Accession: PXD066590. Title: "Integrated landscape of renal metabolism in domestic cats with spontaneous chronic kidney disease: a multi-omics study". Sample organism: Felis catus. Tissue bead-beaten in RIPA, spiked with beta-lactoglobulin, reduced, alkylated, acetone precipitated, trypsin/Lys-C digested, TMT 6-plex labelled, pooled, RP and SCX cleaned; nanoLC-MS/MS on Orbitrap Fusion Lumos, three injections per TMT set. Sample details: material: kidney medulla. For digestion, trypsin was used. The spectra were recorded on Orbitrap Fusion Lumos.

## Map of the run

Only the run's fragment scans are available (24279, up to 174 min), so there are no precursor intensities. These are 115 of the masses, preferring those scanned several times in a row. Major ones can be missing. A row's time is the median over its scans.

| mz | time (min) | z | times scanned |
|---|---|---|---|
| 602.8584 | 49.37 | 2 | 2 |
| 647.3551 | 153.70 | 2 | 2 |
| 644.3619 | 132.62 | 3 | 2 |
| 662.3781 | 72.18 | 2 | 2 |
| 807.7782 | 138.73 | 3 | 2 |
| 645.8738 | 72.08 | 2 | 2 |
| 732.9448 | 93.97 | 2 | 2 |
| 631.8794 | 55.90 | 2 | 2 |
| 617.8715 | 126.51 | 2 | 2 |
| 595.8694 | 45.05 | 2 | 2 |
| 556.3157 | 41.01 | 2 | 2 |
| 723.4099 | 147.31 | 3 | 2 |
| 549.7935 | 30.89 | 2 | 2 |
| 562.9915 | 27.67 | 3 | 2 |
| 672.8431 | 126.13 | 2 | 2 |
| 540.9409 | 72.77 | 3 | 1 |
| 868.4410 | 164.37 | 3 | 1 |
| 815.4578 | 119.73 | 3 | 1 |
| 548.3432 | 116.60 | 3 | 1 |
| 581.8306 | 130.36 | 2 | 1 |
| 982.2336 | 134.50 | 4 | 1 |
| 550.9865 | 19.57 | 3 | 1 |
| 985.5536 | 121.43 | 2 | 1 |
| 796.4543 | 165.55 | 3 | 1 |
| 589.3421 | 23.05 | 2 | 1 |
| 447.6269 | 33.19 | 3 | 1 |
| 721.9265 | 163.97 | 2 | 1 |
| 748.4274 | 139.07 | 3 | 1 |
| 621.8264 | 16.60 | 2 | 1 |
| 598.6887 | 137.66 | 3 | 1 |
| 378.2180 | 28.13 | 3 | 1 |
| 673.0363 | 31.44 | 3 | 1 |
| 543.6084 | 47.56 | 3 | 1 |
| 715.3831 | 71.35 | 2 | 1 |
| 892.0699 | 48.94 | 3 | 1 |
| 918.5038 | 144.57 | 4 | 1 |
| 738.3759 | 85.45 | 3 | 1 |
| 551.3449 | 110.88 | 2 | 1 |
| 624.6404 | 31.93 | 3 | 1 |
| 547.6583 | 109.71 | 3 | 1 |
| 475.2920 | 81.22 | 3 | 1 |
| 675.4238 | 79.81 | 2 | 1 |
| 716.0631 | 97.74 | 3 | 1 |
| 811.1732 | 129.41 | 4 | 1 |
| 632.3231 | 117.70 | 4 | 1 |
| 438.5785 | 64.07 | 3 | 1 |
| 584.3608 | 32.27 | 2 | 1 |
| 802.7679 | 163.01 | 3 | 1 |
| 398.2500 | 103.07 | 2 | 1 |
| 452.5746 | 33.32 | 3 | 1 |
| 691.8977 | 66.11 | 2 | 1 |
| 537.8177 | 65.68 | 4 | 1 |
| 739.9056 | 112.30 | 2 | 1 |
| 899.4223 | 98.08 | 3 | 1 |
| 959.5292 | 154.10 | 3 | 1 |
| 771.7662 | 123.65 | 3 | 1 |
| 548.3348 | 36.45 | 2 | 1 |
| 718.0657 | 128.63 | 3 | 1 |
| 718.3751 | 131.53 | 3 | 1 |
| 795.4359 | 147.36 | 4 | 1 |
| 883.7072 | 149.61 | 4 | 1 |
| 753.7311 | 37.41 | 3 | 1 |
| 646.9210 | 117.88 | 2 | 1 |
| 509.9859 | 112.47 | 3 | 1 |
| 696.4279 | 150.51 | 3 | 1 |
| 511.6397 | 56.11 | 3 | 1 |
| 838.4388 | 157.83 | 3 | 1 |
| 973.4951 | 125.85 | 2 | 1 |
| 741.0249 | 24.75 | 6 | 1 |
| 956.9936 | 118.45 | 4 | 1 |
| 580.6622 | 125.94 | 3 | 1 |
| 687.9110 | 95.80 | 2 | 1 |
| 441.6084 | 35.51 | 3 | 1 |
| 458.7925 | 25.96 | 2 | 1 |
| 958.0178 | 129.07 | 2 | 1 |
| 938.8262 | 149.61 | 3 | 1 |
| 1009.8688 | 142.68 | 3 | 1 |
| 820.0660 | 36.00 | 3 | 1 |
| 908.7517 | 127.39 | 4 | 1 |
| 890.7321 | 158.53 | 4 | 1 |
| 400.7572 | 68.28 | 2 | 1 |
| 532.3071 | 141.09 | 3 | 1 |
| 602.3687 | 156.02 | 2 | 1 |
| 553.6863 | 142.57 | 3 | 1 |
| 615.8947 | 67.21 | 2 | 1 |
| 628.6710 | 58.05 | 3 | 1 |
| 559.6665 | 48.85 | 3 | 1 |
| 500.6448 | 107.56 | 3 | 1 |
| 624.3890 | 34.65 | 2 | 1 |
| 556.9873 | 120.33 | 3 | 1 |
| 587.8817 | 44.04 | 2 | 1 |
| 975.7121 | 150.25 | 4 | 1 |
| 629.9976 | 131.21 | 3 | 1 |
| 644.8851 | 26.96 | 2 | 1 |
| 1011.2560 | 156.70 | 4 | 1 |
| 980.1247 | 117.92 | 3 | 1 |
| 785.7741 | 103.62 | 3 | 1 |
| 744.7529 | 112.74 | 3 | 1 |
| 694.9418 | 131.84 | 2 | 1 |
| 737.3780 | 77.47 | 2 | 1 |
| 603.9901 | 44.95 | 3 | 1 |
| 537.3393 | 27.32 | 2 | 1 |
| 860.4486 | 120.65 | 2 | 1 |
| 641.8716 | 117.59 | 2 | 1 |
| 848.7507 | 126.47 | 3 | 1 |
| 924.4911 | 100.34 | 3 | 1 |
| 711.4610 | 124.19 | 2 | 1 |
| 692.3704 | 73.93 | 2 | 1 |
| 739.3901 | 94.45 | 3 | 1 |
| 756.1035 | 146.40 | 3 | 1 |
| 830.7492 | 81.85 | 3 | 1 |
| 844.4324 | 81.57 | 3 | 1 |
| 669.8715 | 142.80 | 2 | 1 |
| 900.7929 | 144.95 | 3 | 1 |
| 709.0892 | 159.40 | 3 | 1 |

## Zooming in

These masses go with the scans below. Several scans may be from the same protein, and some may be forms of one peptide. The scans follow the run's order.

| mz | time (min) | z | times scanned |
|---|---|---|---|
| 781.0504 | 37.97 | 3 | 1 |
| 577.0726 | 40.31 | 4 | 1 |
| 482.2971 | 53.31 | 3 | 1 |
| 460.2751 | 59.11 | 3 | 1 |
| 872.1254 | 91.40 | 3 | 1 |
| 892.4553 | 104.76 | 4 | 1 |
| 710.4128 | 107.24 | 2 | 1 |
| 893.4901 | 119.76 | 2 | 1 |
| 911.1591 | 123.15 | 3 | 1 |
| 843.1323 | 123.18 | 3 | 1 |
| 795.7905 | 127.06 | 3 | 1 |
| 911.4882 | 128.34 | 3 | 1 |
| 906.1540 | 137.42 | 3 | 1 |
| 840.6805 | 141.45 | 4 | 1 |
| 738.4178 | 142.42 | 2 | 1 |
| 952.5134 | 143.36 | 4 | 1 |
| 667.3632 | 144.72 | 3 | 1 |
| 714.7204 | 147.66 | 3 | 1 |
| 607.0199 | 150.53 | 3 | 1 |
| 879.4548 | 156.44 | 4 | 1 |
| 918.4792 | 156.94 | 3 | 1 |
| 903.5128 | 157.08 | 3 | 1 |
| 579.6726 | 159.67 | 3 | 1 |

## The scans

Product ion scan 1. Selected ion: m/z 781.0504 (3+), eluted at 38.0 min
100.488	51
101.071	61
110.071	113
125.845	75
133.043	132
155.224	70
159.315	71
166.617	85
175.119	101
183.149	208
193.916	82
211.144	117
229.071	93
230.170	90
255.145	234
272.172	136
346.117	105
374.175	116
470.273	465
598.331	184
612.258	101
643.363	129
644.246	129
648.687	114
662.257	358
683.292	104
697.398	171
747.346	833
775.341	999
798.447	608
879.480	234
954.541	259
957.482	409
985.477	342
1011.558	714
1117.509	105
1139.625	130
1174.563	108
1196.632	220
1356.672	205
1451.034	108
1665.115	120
Ions assigned:
ion	m/z
y1	175.119
y2	272.172
y4	470.273
y5	598.331
y6	697.398
y7	798.447
y9	954.541
y10	1011.558
y11	1139.625
y12	1196.632
y13	1356.672
b5	662.257
b6	775.341
b8	985.477
y2-NH3	255.145
b5-H2O	644.246
a6	747.346
a8	957.482
int. IP-CO	183.149
int. IP	211.144
int. C(cam)GQ	346.117
imm(Q)	101.071
imm(C(cam))	133.043
Assignment: REEC(cam)SIPIC(cam)GQGGVTVQPTPR
Probability correct: 99%
From: Prothrombin (F2, A0ABI7XSQ2)

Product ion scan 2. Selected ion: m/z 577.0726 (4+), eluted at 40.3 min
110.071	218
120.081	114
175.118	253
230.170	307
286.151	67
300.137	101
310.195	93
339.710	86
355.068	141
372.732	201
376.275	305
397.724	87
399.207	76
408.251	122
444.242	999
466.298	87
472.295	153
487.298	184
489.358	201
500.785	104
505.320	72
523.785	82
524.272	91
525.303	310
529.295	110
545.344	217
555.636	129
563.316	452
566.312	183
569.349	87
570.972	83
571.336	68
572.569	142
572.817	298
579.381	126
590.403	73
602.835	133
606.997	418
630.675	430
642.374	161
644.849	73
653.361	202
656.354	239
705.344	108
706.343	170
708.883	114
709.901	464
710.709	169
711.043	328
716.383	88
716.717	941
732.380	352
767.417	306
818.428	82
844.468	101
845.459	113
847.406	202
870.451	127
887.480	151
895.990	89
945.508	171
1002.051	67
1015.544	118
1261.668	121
Ions assigned:
ion	m/z
y1	175.118
y4	487.298
y6	732.380
y7	847.406
y8²⁺	602.835
y9²⁺	653.361
y10²⁺	709.901
y11²⁺	767.417
y13²⁺	845.459
y14²⁺	895.990
b6	887.480
b6²⁺	444.242
b7²⁺	500.785
b10³⁺	525.303
b11²⁺	844.468
b11³⁺	563.316
b12³⁺	606.997
b13²⁺	945.508
b13³⁺	630.675
b14²⁺	1002.051
y2-NH3	286.151
y9-NH3²⁺	644.849
b4-NH3	656.354
b6-NH3	870.451
prec-H2O⁴⁺	572.569
prec-NH3⁴⁺	572.817
tag ion	230.170
Assignment: (tmt)-RETGVDLTK(tmt)DNMALQR
Probability correct: 99%
From: Stress-70 protein, mitochondrial (HSPA9, A0ABI7Z9Y6)

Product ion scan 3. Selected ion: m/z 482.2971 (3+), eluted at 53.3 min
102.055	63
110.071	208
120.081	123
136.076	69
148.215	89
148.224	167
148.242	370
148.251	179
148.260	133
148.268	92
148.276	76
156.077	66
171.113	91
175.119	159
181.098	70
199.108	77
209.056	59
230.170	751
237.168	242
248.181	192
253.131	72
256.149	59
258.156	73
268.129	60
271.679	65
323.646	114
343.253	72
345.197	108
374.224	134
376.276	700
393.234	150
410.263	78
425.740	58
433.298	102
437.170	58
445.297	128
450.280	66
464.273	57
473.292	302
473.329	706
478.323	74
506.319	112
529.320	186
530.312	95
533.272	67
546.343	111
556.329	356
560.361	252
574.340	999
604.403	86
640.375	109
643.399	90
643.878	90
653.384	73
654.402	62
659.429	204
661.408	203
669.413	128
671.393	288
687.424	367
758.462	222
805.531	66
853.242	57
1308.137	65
Ions assigned:
ion	m/z
y1	376.276
y2	473.329
y2²⁺	237.168
y3	560.361
y4	661.408
y5	758.462
b2	374.224
b3	473.292
b4	574.340
b5	687.424
y3-H2O²⁺	271.679
y4-H2O	643.399
b4-H2O	556.329
b5-H2O	669.413
a3	445.297
a4	546.343
a5	659.429
int. PT-CO	171.113
int. PT-H2O	181.098
int. PT	199.108
tag ion	230.170
Assignment: (tmt)-SGVTIPTSPK(tmt)
Probability correct: 99%
From: Programmed cell death protein 4 (PDCD4, A0ABI7W1L7)

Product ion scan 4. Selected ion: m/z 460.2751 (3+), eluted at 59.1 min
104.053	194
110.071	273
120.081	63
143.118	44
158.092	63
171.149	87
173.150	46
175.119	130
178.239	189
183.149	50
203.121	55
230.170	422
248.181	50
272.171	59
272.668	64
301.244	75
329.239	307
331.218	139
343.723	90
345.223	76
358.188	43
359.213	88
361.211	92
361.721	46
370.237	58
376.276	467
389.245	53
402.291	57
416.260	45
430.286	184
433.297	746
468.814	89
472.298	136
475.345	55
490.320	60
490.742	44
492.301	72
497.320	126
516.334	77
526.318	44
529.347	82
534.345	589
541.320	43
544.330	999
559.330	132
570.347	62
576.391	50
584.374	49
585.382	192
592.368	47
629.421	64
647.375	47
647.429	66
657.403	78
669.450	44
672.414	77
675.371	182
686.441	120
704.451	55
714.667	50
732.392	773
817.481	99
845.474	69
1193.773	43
Ions assigned:
ion	m/z
y1	376.276
y2	433.297
y3	534.345
y4	647.429
y5	704.451
b1	331.218
b2	430.286
b3	544.330
b4	675.371
b5	732.392
b6	845.474
y4-H2O	629.421
y5-H2O	686.441
y5-H2O²⁺	343.723
y6-H2O	817.481
b3-H2O	526.318
a2	402.291
a3	516.334
a4	647.375
imm(M)	104.053
tag ion	230.170
Assignment: (tmt)-TVNMGLTGK(tmt)
Probability correct: 99%
From: Acyl-CoA dehydrogenase family member 9 (ACAD9, A0ABI7WV79)
Probably mixed in: (tmt)-ELLHQIIQR/3 at m/z 460.28, with y1 175.119, y3 416.260, b2 472.298, y4 529.347, b3 585.382, y5 657.403

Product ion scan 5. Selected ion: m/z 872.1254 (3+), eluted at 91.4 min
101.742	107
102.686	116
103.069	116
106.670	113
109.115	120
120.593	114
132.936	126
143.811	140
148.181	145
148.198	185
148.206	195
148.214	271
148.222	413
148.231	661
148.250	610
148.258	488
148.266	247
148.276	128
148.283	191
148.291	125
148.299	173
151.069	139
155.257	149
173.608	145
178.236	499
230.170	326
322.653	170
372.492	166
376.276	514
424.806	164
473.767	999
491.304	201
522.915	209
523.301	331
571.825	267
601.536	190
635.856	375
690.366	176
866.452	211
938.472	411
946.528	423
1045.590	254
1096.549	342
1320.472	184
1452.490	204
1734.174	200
Ions assigned:
ion	m/z
y1	376.276
y2	491.304
y6	938.472
y8	1096.549
b4	946.528
b4²⁺	473.767
b5	1045.590
b5²⁺	523.301
b6²⁺	571.825
b7²⁺	635.856
prec-NH3³⁺	866.452
tag ion	230.170
Assignment: (tmt)-K(tmt)EDDVPQFTSAGENFDK(tmt)
Probability correct: 99%
From: Cytosol aminopeptidase (LAP3, A0ABI7ZFA4)

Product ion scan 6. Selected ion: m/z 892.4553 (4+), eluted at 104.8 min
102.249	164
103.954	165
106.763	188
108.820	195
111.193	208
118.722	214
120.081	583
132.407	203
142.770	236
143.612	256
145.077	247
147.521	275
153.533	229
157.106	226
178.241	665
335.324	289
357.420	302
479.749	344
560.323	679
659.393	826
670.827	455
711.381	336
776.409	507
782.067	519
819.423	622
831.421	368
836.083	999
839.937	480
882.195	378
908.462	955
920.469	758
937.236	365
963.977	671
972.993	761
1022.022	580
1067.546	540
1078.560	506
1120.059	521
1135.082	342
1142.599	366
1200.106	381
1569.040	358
Ions assigned: no ion series assigned
Assignment: no confident match

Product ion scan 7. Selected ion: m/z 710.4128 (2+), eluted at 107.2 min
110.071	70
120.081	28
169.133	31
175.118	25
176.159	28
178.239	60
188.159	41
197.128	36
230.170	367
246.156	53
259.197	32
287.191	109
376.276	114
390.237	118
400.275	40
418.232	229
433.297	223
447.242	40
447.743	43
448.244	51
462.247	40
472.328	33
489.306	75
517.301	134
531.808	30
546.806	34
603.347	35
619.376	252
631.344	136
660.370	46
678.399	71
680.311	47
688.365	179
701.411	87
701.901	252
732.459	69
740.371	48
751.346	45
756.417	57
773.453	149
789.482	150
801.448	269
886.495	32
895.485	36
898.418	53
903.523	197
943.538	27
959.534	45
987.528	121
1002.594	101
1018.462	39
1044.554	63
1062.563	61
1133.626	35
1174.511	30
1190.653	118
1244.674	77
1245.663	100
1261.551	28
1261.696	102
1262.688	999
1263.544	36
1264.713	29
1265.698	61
Ions assigned:
ion	m/z
y1	376.276
y2	433.297
y3	619.376
y4	732.459
y5	789.482
y6	903.523
y7	1002.594
y8	1133.626
b1	287.191
b2	418.232
b3	517.301
b4	631.344
b5	688.365
b6	801.448
b7	987.528
b8	1044.554
y6-NH3	886.495
a1	259.197
a2	390.237
a3	489.306
a4	603.347
a5	660.370
a6	773.453
a7	959.534
prec-H2O²⁺	701.411
prec-NH3²⁺	701.901
tag ion	230.170
Assignment: (tmt)-GMVNGLWGK(tmt)
Probability correct: 99%
From: a variant or close relative of Hemoglobin subunit beta-A/B (HBB, P07412)

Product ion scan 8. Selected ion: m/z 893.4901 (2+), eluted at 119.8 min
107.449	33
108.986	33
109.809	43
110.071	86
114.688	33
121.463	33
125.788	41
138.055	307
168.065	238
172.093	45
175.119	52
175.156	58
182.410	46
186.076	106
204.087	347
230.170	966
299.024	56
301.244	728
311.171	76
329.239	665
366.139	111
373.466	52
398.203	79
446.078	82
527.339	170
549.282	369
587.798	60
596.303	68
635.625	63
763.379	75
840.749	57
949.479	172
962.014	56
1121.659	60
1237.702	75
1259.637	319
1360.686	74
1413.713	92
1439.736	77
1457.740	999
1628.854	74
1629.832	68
Ions assigned:
ion	m/z
y1	175.119
y4	549.282
y6	763.379
y8	949.479
y11	1259.637
y12	1360.686
y13	1457.740
b1	329.239
b3	527.339
b10	1237.702
y13-H2O	1439.736
a1	301.244
int. PNV	311.171
int. PNVS	398.203
int. PTPNVS	596.303
tag ion	230.170
Assignment: (tmt)-VPTPNVSVVDLTC(cam)R
Probability correct: 99%
From: Glyceraldehyde-3-phosphate dehydrogenase (GAPDH, Q9N2D5)

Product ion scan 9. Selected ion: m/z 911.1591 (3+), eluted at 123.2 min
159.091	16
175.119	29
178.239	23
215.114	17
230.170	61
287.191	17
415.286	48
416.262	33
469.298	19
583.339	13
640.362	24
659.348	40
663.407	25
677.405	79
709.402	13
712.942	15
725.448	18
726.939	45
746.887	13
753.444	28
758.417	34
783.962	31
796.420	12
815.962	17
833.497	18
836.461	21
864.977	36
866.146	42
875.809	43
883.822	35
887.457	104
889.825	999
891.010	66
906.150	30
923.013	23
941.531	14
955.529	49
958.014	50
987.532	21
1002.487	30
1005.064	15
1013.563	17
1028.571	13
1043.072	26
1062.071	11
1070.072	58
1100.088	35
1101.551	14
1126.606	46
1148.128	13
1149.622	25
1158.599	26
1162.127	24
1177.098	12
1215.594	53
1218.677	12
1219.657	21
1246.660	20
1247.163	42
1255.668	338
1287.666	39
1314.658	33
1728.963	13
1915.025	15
Ions assigned:
ion	m/z
y1	175.119
y4	416.262
y7	659.348
y8	758.417
y9	887.457
y10	1002.487
y11	1101.551
y12	1215.594
y13	1314.658
y14²⁺	836.461
y15	1728.963
y15²⁺	864.977
y16	1915.025
y16²⁺	958.014
y18²⁺	1043.072
y19²⁺	1100.088
y20²⁺	1149.622
b1	287.191
b9²⁺	709.402
b11²⁺	815.962
b13²⁺	923.013
b14²⁺	987.532
b18²⁺	1158.599
y2-NH3	215.114
b3-CH4SO	469.298
b4-CH4SO	583.339
b5-CH4SO	640.362
b6-CH4SO	753.444
prec-CH4SO³⁺	889.825
imm(W)	159.091
tag ion	230.170
Assignment: (tmt)-GM(ox)VNGLWGK(tmt)VNVDEVGGEALGR
Probability correct: 99%
From: a variant or close relative of Hemoglobin subunit beta-A/B (HBB, P07412)

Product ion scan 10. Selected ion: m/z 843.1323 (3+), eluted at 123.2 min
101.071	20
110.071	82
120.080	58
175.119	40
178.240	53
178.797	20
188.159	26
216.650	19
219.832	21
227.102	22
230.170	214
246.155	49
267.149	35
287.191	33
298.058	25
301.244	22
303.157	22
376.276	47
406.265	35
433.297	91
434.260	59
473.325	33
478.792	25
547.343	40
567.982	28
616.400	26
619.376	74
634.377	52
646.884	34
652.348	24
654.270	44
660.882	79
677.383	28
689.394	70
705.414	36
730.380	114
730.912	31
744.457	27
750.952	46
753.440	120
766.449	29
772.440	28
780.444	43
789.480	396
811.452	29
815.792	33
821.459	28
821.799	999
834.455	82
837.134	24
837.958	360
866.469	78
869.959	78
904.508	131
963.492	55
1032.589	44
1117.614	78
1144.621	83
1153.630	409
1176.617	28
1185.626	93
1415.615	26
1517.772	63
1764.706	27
Relative to scan 7, the neutral mass is about 1107.56 Da heavier. The peaks in common include scan 7's b1, y1, y2, y3 and y5.
Ions assigned:
ion	m/z
y1	376.276
y2	433.297
y3	619.376
y5	789.480
y6	904.508
b1	287.191
b2	434.260
b3	547.343
b4	634.377
b5	705.414
b6	834.455
b7	963.492
b8²⁺	660.882
b9²⁺	689.394
b12²⁺	869.959
a2	406.265
prec-CH4SO³⁺	821.799
prec-H2O³⁺	837.134
imm(F)	120.080
tag ion	230.170
Assignment: (tmt)-GFLSAEEK(tmt)GM(ox)VN(deam)GLWGK(tmt)
Probability correct: 90%
From: a variant or close relative of Hemoglobin subunit beta-A/B (HBB, P07412)

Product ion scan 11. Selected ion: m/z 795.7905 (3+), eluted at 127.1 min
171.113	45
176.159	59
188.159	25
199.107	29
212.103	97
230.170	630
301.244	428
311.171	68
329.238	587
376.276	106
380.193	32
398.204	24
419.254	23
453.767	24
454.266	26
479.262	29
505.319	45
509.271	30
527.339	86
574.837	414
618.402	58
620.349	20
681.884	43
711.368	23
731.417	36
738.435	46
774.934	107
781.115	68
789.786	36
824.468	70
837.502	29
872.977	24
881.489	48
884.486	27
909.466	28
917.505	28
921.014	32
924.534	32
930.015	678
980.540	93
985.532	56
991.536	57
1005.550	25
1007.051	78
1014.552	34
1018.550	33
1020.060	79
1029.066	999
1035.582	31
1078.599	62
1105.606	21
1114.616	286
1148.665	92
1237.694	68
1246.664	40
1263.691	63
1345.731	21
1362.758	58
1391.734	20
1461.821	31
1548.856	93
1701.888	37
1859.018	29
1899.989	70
Against scan 8, the neutral mass is about 599.38 Da heavier. Recurring here: scan 8's b1, b3 and b10. Moved by the same mass: scan 8's y4 to 1148.665 (y7 here), y6 to 1362.758 (y9 here), y8 to 1548.856 (y11 here), y11 to 1859.018 (y14 here).
Ions assigned:
ion	m/z
y1	376.276
y2	505.319
y3	618.402
y6	1035.582
y7	1148.665
y7²⁺	574.837
y8	1263.691
y9	1362.758
y9²⁺	681.884
y10	1461.821
y10²⁺	731.417
y11	1548.856
y11²⁺	774.934
y12²⁺	824.468
y13²⁺	881.489
y14	1859.018
y14²⁺	930.015
y14³⁺	620.349
y15²⁺	980.540
y16²⁺	1029.066
b1	329.238
b3	527.339
b5	738.435
b6	837.502
b7	924.534
b10	1237.694
b14²⁺	884.486
b16²⁺	1005.550
y5-NH3	917.505
y6-NH3	1018.550
y8-NH3	1246.664
y9-NH3	1345.731
y13-NH3²⁺	872.977
y14-H2O²⁺	921.014
y16-H2O²⁺	1020.060
a1	301.244
prec-H2O³⁺	789.786
int. PT-CO	171.113
int. PT	199.107
int. PN	212.103
int. PNV	311.171
int. PNVS	398.204
int. PTPNV	509.271
tag ion	230.170
Assignment: (tmt)-VPTPNVSVVDLTC(cam)RLEK(tmt)
Probability correct: 99%
From: Glyceraldehyde-3-phosphate dehydrogenase (GAPDH, Q9N2D5)

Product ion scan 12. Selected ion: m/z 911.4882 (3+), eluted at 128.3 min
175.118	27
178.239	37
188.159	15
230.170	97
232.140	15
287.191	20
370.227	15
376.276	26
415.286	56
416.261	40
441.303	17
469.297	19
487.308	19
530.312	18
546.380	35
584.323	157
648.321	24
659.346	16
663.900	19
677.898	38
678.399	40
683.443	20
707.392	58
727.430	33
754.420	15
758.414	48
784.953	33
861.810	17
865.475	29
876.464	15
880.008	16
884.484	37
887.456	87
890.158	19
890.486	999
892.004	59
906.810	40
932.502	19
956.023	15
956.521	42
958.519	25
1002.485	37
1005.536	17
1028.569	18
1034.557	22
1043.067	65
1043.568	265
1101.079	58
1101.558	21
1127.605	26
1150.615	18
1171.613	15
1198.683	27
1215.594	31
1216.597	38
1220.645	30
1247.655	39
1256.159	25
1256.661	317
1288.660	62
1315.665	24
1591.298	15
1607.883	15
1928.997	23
Relative to scan 9, the neutral mass is about 0.99 Da heavier. The peaks in common include that scan's y4, y7, y8, y9, y10, y11, y12 and y18²⁺.
Ions assigned:
ion	m/z
y1	175.118
y2	232.140
y4	416.261
y7	659.346
y8	758.414
y9	887.456
y10	1002.485
y11	1101.558
y12	1215.594
y18²⁺	1043.067
b1	287.191
b4	648.321
y18-NH3²⁺	1034.557
b2-CH4SO	370.227
b3-CH4SO	469.297
b4-CH4SO	584.323
tag ion	230.170
y12 M+1	1216.597
Assignment: (tmt)-GM(ox)VN(deam)GLWGK(tmt)VNVDEVGGEALGR
Probability correct: 95%
From: a variant or close relative of Hemoglobin subunit beta-A/B (HBB, P07412)

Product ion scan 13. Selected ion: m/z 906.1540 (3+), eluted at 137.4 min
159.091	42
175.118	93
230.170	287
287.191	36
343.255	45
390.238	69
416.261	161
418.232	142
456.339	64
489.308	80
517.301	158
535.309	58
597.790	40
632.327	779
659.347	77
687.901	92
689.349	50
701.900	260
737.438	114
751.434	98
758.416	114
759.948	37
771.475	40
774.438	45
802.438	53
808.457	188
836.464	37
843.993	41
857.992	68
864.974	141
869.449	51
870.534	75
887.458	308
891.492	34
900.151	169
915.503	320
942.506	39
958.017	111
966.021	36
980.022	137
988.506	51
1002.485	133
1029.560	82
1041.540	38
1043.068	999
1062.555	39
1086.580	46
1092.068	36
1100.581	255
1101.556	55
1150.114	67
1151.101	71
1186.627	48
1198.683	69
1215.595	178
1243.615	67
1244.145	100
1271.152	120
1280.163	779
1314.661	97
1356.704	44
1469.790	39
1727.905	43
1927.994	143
Relative to scan 12, the neutral mass is about 16.00 Da lighter. Shared peaks include scan 12's y4, y7, y8, y9, y10, y11, y12 and y18²⁺. Moved by the same mass: that scan's b4 to 632.327.
Ions assigned:
ion	m/z
y1	175.118
y4	416.261
y7	659.347
y8	758.416
y9	887.458
y10	1002.485
y11	1101.556
y12	1215.595
y13	1314.661
y14²⁺	836.464
y15²⁺	864.974
y16²⁺	958.017
y18²⁺	1043.068
y19²⁺	1100.581
y20²⁺	1150.114
b1	287.191
b2	418.232
b3	517.301
b4	632.327
b5	689.349
b6	802.438
b7	988.506
b9²⁺	701.900
b10²⁺	751.434
b11²⁺	808.457
b12²⁺	857.992
b13²⁺	915.503
b14²⁺	980.022
b15²⁺	1029.560
b17²⁺	1086.580
b18²⁺	1151.101
b19²⁺	1186.627
y9-H2O	869.449
y19-NH3²⁺	1092.068
a2	390.238
a3	489.308
a6	774.438
prec-H2O³⁺	900.151
imm(W)	159.091
tag ion	230.170
Assignment: (tmt)-GMVN(deam)GLWGK(tmt)VNVDEVGGEALGR
Probability correct: 99%
From: a variant or close relative of Hemoglobin subunit beta-A/B (HBB, P07412)

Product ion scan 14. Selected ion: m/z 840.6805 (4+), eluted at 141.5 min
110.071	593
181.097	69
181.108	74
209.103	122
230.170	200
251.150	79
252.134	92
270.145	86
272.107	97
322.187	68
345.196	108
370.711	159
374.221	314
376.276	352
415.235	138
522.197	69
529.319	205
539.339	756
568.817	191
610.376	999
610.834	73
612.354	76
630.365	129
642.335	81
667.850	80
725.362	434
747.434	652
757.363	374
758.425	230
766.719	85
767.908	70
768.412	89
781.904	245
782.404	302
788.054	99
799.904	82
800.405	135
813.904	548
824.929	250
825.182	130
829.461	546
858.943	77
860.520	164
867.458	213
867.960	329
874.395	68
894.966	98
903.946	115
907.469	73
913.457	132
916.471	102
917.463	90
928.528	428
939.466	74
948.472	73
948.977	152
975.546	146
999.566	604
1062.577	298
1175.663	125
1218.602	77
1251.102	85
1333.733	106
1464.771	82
Ions assigned:
ion	m/z
y1	376.276
y2	539.339
y3	610.376
y4	747.434
y4²⁺	374.221
y5	860.520
y6	975.546
y7	1062.577
y8	1175.663
y10	1333.733
y11	1464.771
y12²⁺	768.412
y14²⁺	867.458
b1	345.196
b3	529.319
b4	630.365
b5	758.425
b6	829.461
b7	928.528
b8	999.566
b9²⁺	568.817
b10²⁺	642.335
b12²⁺	757.363
b13²⁺	813.904
b16²⁺	948.472
y14-NH3²⁺	858.943
b4-H2O	612.354
b15-H2O²⁺	903.946
b16-H2O²⁺	939.466
int. AH-CO	181.108
int. AH	209.103
int. LH	251.150
int. PTA-H2O	252.134
int. PTA	270.145
int. LHA	322.187
imm(H)	110.071
tag ion	230.170
y14²⁺ M+1	867.960
b16²⁺ M+1	948.977
Assignment: (tmt)-DALTQAVAHM(ox)DDLPTAMSALSDLHAYK(tmt)
Probability correct: 99%
From: Hemoglobin subunit alpha (HBA, P07405) (or a close relative)

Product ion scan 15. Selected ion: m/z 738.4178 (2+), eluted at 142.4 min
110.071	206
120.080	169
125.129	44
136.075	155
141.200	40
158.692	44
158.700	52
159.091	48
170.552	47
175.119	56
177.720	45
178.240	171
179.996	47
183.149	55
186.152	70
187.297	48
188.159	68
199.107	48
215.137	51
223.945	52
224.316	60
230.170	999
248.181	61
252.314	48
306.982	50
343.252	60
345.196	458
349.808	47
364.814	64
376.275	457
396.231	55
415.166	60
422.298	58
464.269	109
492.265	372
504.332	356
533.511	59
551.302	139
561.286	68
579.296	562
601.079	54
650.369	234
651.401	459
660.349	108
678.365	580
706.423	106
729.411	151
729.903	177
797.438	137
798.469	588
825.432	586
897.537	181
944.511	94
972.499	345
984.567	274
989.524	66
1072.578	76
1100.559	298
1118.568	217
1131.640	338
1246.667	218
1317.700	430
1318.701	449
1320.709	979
Ions assigned:
ion	m/z
y1	376.275
y2	504.332
y3	651.401
y4	798.469
y5	897.537
y6	984.567
y7	1131.640
b1	345.196
b2	492.265
b3	579.296
b4	678.365
b5	825.432
b6	972.499
b7	1100.559
b3-H2O	561.286
b4-H2O	660.349
a2	464.269
a3	551.302
a4	650.369
a5	797.438
a6	944.511
prec-H2O²⁺	729.411
prec-NH3²⁺	729.903
imm(F)	120.080
tag ion	230.170
Assignment: (tmt)-DFSVFFQK(tmt)
Probability correct: 99%
From: Mitochondrial proton/calcium exchanger protein (LETM1, A0ABI7YK53)

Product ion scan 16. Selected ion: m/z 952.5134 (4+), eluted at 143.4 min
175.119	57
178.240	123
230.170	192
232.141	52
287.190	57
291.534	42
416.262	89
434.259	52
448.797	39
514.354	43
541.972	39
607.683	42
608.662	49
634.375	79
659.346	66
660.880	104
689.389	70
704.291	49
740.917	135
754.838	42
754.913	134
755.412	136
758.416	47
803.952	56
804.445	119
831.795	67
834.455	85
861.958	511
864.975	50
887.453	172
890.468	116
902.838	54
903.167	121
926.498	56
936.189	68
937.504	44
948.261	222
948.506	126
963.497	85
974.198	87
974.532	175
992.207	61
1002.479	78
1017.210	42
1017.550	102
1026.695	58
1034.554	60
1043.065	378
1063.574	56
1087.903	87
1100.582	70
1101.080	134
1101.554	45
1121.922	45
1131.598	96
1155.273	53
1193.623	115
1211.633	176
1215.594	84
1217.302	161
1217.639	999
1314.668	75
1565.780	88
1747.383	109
Against scan 13, this peptide measures about 1090.58 Da heavier. The peaks in common include scan 13's y9, y10, y11, y12, y13, y15²⁺, y18²⁺ and y19²⁺.
Ions assigned:
ion	m/z
y1	175.119
y2	232.141
y4	416.262
y7	659.346
y8	758.416
y9	887.453
y10	1002.479
y11	1101.554
y12	1215.594
y13	1314.668
y15²⁺	864.975
y18²⁺	1043.065
y19²⁺	1100.582
b1	287.190
b2	434.259
b4	634.375
b6	834.455
b7	963.497
b8²⁺	660.880
b9²⁺	689.389
b10²⁺	754.913
b11²⁺	804.445
b12²⁺	861.958
b13²⁺	890.468
b17³⁺	831.795
b19³⁺	902.838
b21³⁺	974.198
b22³⁺	1017.210
b29³⁺	1211.633
y18-NH3²⁺	1034.554
prec-NH3⁴⁺	948.261
int. GK(tmt)V	514.354
tag ion	230.170
b10²⁺ M+1	755.412
b19³⁺ M+1	903.167
prec-NH3⁴⁺ M+1	948.506
b21³⁺ M+1	974.532
b22³⁺ M+1	1017.550
y19²⁺ M+1	1101.080
Assignment: (tmt)-GFLSAEEK(tmt)GMVN(deam)GLWGK(tmt)VNVDEVGGEALGR
Probability correct: 99%
From: a variant or close relative of Hemoglobin subunit beta-A/B (HBB, P07412)

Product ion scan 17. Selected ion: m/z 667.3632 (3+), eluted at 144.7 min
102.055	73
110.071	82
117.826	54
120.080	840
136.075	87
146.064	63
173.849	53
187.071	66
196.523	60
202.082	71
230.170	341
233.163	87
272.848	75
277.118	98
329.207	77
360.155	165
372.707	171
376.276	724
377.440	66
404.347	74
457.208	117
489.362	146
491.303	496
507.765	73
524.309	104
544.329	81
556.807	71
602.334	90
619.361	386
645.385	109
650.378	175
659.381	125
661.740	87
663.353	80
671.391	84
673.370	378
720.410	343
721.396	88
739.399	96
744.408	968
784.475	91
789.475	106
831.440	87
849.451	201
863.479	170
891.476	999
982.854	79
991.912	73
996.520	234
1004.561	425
Ions assigned:
ion	m/z
y1	376.276
y2	491.303
y3	619.361
y4	720.410
y5	849.451
y6	996.520
b3	544.329
b4	673.370
b5	744.408
b6	891.476
b7	1004.561
y3-NH3	602.334
y5-H2O	831.440
a6	863.479
int. FE	277.118
imm(E)	102.055
imm(F)	120.080
tag ion	230.170
Assignment: (tmt)-NSLEAFIFETQDK(tmt)
Probability correct: 99%
From: Hypoxia up-regulated protein 1 (HYOU1, A0ABI7ZPE1)

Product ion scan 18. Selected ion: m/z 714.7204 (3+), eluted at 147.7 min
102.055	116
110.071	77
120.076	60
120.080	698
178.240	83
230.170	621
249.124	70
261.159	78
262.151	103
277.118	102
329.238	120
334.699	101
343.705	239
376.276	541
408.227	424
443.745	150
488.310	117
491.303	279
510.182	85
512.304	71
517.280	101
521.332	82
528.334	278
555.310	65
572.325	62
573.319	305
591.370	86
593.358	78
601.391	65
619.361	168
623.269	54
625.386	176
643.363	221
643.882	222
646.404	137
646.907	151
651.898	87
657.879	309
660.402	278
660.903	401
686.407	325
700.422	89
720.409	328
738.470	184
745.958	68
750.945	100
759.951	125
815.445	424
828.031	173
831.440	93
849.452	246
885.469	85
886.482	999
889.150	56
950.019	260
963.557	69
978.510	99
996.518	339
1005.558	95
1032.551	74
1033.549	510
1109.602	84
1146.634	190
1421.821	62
Compared with scan 17, this peptide measures about 142.07 Da heavier. Shared peaks include scan 17's y1, y2, y3, y4, y5 and y6. Moved by the same mass: scan 17's b3 to 686.407 (b5 here), b4 to 815.445 (b6 here), b5 to 886.482 (b7 here), b6 to 1033.549 (b8 here), b7 to 1146.634 (b9 here).
Ions assigned:
ion	m/z
y1	376.276
y2	491.303
y3	619.361
y4	720.409
y5	849.452
y6	996.518
y7	1109.602
y7²⁺	555.310
b4	573.319
b5	686.407
b6	815.445
b7	886.482
b8	1033.549
b9	1146.634
y5-H2O	831.440
y6-H2O	978.510
a8	1005.558
int. FE-CO	249.124
int. FI	261.159
int. FE	277.118
int. FIF	408.227
imm(E)	102.055
imm(F)	120.080
tag ion	230.170
Assignment: (tmt)-AANSLEAFIFETQDK(tmt)
Probability correct: 99%
From: Hypoxia up-regulated protein 1 (HYOU1, A0ABI7ZPE1)

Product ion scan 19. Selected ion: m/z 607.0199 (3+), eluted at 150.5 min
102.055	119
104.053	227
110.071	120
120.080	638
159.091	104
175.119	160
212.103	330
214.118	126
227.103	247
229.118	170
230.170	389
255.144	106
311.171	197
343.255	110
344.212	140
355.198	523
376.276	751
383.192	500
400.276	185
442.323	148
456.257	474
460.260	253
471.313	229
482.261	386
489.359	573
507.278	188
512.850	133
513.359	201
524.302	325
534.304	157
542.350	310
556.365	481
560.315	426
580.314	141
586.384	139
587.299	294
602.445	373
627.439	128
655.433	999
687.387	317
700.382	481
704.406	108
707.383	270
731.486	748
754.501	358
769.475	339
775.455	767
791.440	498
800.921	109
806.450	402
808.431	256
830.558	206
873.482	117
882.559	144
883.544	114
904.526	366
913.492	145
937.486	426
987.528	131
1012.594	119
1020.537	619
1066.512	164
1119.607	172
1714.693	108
Ions assigned:
ion	m/z
y1	175.119
y7	806.450
y8	937.486
b2	442.323
b3	556.365
b4	655.433
b5	769.475
b6	882.559
a4	627.439
imm(M)	104.053
imm(F)	120.080
tag ion	230.170
Assignment: (tmt)-VLNVNLMGTFNVIR
Probability correct: 99%
From: Ketoreductase domain-containing protein (HSD17B10, A0ABI7W894)

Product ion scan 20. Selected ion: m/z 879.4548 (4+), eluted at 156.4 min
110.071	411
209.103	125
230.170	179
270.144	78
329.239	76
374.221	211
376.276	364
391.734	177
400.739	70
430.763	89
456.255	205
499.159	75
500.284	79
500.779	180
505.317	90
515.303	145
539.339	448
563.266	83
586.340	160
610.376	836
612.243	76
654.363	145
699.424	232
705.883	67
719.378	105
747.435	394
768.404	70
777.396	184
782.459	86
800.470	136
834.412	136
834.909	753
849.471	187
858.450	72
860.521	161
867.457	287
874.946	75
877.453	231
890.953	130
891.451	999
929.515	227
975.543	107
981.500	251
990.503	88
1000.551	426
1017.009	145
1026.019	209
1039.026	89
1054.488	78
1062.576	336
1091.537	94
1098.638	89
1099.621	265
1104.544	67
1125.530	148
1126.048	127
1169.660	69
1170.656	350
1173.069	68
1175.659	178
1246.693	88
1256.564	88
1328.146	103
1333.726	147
Against scan 14, the neutral mass is about 155.10 Da heavier. Shared peaks include scan 14's y4²⁺, y5, y6, y7, y8, y10, y12²⁺ and y14²⁺. Shifted by that mass, divided by the ion's charge: that scan's b12²⁺ to 834.909 (b14²⁺ here), b13²⁺ to 891.451 (b15²⁺ here), b16²⁺ to 1026.019 (b18²⁺ here).
Ions assigned:
ion	m/z
y1	376.276
y2	539.339
y3	610.376
y4	747.435
y4²⁺	374.221
y5	860.521
y5²⁺	430.763
y6	975.543
y7	1062.576
y8	1175.659
y9	1246.693
y10	1333.726
y12²⁺	768.404
y14²⁺	867.457
y17²⁺	1039.026
y18²⁺	1104.544
y19²⁺	1173.069
b1	329.239
b3	515.303
b4	586.340
b5	699.424
b6	800.470
b7	929.515
b8	1000.551
b9	1099.621
b10	1170.656
b11²⁺	654.363
b13²⁺	777.396
b14²⁺	834.909
b15²⁺	891.451
b17²⁺	990.503
b18²⁺	1026.019
b19²⁺	1091.537
b24²⁺	1328.146
y14-H2O²⁺	858.450
b6-H2O	782.459
b18-H2O²⁺	1017.009
b20-H2O²⁺	1126.048
prec-H2O⁴⁺	874.946
int. AH	209.103
int. PTA	270.144
int. HMDD	499.159
imm(H)	110.071
tag ion	230.170
Assignment: (tmt)-VADALTQ(deam)AVAHMDDLPTAMSALSDLHAYK(tmt)
Probability correct: 99%
From: Hemoglobin subunit alpha (HBA, P07405) (or a close relative)

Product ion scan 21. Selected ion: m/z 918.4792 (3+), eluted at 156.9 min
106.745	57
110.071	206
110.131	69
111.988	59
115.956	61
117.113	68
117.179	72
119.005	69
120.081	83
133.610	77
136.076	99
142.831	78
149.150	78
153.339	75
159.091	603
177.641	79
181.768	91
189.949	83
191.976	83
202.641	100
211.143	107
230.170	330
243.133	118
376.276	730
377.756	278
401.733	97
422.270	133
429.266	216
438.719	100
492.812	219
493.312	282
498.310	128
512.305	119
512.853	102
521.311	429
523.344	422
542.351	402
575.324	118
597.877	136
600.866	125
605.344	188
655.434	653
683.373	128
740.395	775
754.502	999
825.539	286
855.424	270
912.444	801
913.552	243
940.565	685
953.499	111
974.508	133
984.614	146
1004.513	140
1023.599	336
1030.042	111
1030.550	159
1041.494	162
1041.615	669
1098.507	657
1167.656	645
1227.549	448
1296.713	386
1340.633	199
Ions assigned:
ion	m/z
y1	376.276
y2	523.344
y3	683.373
y4	740.395
y5	855.424
y6	912.444
y7	1041.494
y8	1098.507
y9	1227.549
y10	1340.633
b2	429.266
b3	542.351
b4	655.434
b5	754.502
b6	825.539
b7	940.565
b8	1041.615
b8-H2O	1023.599
b10-H2O	1296.713
int. LE	243.133
imm(F)	120.081
imm(W)	159.091
tag ion	230.170
Assignment: (tmt)-AQILVADTWSVLEGEGDGC(cam)FK(tmt)
Probability correct: 99%
From: Queuosine 5'-phosphate N-glycosylase/hydrolase (C9orf64, A0ABI7WK26)

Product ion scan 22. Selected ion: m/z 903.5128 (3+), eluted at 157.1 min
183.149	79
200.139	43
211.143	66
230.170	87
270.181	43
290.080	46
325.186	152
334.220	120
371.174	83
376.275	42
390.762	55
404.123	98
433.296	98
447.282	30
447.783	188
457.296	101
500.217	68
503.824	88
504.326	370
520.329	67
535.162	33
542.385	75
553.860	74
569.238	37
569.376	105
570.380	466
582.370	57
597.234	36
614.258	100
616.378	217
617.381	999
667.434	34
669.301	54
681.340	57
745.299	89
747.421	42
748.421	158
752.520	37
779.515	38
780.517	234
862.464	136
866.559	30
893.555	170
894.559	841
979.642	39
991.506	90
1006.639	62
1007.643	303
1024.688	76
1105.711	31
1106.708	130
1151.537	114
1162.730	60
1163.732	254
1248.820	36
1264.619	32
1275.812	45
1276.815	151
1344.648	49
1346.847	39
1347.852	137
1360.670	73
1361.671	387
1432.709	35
Ions assigned:
ion	m/z
y1	376.275
y2	433.296
y3	520.329
y4	617.381
y5	748.421
y6	862.464
y7	991.506
y8	1151.537
y9	1264.619
y10	1361.671
y10²⁺	681.340
y11	1432.709
b2	457.296
b3	570.380
b4	667.434
b5	780.517
b6	894.559
b7	1007.643
b8	1106.708
b9	1163.732
b10	1276.815
b11	1347.852
y10-NH3	1344.648
a3	542.385
a5	752.520
a6	866.559
a7	979.642
a10	1248.820
int. LP-CO	183.149
int. LP	211.143
int. IVG	270.181
int. C(cam)E	290.080
int. NLP	325.186
int. PLC(cam)	371.174
int. C(cam)EN	404.123
int. PLC(cam)E	500.217
int. C(cam)ENM	535.162
int. PLC(cam)EN	614.258
int. PLC(cam)ENM	745.299
tag ion	230.170
Assignment: (tmt)-LNLPINIVGLAPLC(cam)ENMPSGK(tmt)
Probability correct: 99%
From: Cytosol aminopeptidase (LAP3, A0ABI7ZFA4)

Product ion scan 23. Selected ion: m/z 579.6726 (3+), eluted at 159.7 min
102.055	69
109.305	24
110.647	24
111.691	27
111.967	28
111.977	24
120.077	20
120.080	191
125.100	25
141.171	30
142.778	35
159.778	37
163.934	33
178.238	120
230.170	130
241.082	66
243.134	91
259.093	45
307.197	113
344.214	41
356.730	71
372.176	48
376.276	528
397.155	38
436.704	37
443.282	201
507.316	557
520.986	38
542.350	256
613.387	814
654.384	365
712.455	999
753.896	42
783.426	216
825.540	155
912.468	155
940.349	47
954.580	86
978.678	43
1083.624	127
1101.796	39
Ions assigned:
ion	m/z
y1	376.276
y2	507.316
y3	654.384
y4	783.426
y5	912.468
b1	344.214
b2	443.282
b3	542.350
b4	613.387
b5	712.455
b6	825.540
b7	954.580
b8	1083.624
int. EE-H2O	241.082
int. LE	243.134
int. EE	259.093
int. LEE	372.176
imm(E)	102.055
imm(F)	120.080
tag ion	230.170
Assignment: (tmt)-NVVAVLEEFMK(tmt)
Probability correct: 99%
From: Sensitization to ricin complex subunit 2 (C17orf75, A0ABI7XT14)

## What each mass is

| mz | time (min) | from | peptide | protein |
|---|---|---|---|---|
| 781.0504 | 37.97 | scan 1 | REEC(cam)SIPIC(cam)GQGGVTVQPTPR | Prothrombin (A0ABI7XSQ2) |
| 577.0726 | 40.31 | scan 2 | (tmt)-RETGVDLTK(tmt)DNMALQR | HSPA9 |
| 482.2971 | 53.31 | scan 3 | (tmt)-SGVTIPTSPK(tmt) | PDCD4 |
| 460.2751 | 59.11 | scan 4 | (tmt)-TVNMGLTGK(tmt) | ACAD9 |
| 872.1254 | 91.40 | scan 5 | (tmt)-K(tmt)EDDVPQFTSAGENFDK(tmt) | LAP3 |
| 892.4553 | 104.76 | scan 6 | unknown | - |
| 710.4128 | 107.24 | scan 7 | (tmt)-GMVNGLWGK(tmt) | a variant or close relative of HBB |
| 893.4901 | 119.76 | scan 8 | (tmt)-VPTPNVSVVDLTC(cam)R | GAPDH |
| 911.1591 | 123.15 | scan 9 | (tmt)-GM(ox)VNGLWGK(tmt)VNVDEVGGEALGR | a variant or close relative of HBB |
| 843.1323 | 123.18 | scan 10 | (tmt)-GFLSAEEK(tmt)GM(ox)VN(deam)GLWGK(tmt) | a variant or close relative of HBB |
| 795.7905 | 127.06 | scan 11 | (tmt)-VPTPNVSVVDLTC(cam)RLEK(tmt) | GAPDH |
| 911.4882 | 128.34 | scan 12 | (tmt)-GM(ox)VN(deam)GLWGK(tmt)VNVDEVGGEALGR | a variant or close relative of HBB |
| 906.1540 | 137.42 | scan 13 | (tmt)-GMVN(deam)GLWGK(tmt)VNVDEVGGEALGR | a variant or close relative of HBB |
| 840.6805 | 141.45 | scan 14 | (tmt)-DALTQAVAHM(ox)DDLPTAMSALSDLHAYK(tmt) | HBA (or a close relative) |
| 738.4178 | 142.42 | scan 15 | (tmt)-DFSVFFQK(tmt) | LETM1 |
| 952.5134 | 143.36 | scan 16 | (tmt)-GFLSAEEK(tmt)GMVN(deam)GLWGK(tmt)VNVDEVGGEALGR | a variant or close relative of HBB |
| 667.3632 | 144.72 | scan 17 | (tmt)-NSLEAFIFETQDK(tmt) | HYOU1 |
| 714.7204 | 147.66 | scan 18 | (tmt)-AANSLEAFIFETQDK(tmt) | HYOU1 |
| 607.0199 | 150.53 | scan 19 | (tmt)-VLNVNLMGTFNVIR | HSD17B10 |
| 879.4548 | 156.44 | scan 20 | (tmt)-VADALTQ(deam)AVAHMDDLPTAMSALSDLHAYK(tmt) | HBA (or a close relative) |
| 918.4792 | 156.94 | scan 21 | (tmt)-AQILVADTWSVLEGEGDGC(cam)FK(tmt) | C9orf64 |
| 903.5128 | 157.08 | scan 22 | (tmt)-LNLPINIVGLAPLC(cam)ENMPSGK(tmt) | LAP3 |
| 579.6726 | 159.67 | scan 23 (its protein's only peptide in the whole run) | (tmt)-NVVAVLEEFMK(tmt) | C17orf75 (rests on one peptide) |

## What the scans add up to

- Scans 5 and 22: 2 peptides of Cytosol aminopeptidase (LAP3, A0ABI7ZFA4). These scans cover residues 45-61 and 322-342 of its 519 residues.
- Scans 7, 9, 10, 12, 13 and 16: 4 peptides of Hemoglobin subunit beta-A/B (HBB, P07412) or of its close relatives.
- Scans 8 and 11: 2 peptides of Glyceraldehyde-3-phosphate dehydrogenase (GAPDH, Q9N2D5). These scans cover residues 233-249 of its 333 residues.
- Scans 14 and 20: 2 peptides of Hemoglobin subunit alpha (HBA, P07405). These scans cover residues 62-90 of its 141 residues.
- Scans 17 and 18: 2 peptides of Hypoxia up-regulated protein 1 (HYOU1, A0ABI7ZPE1). These scans cover residues 739-753 of its 1000 residues.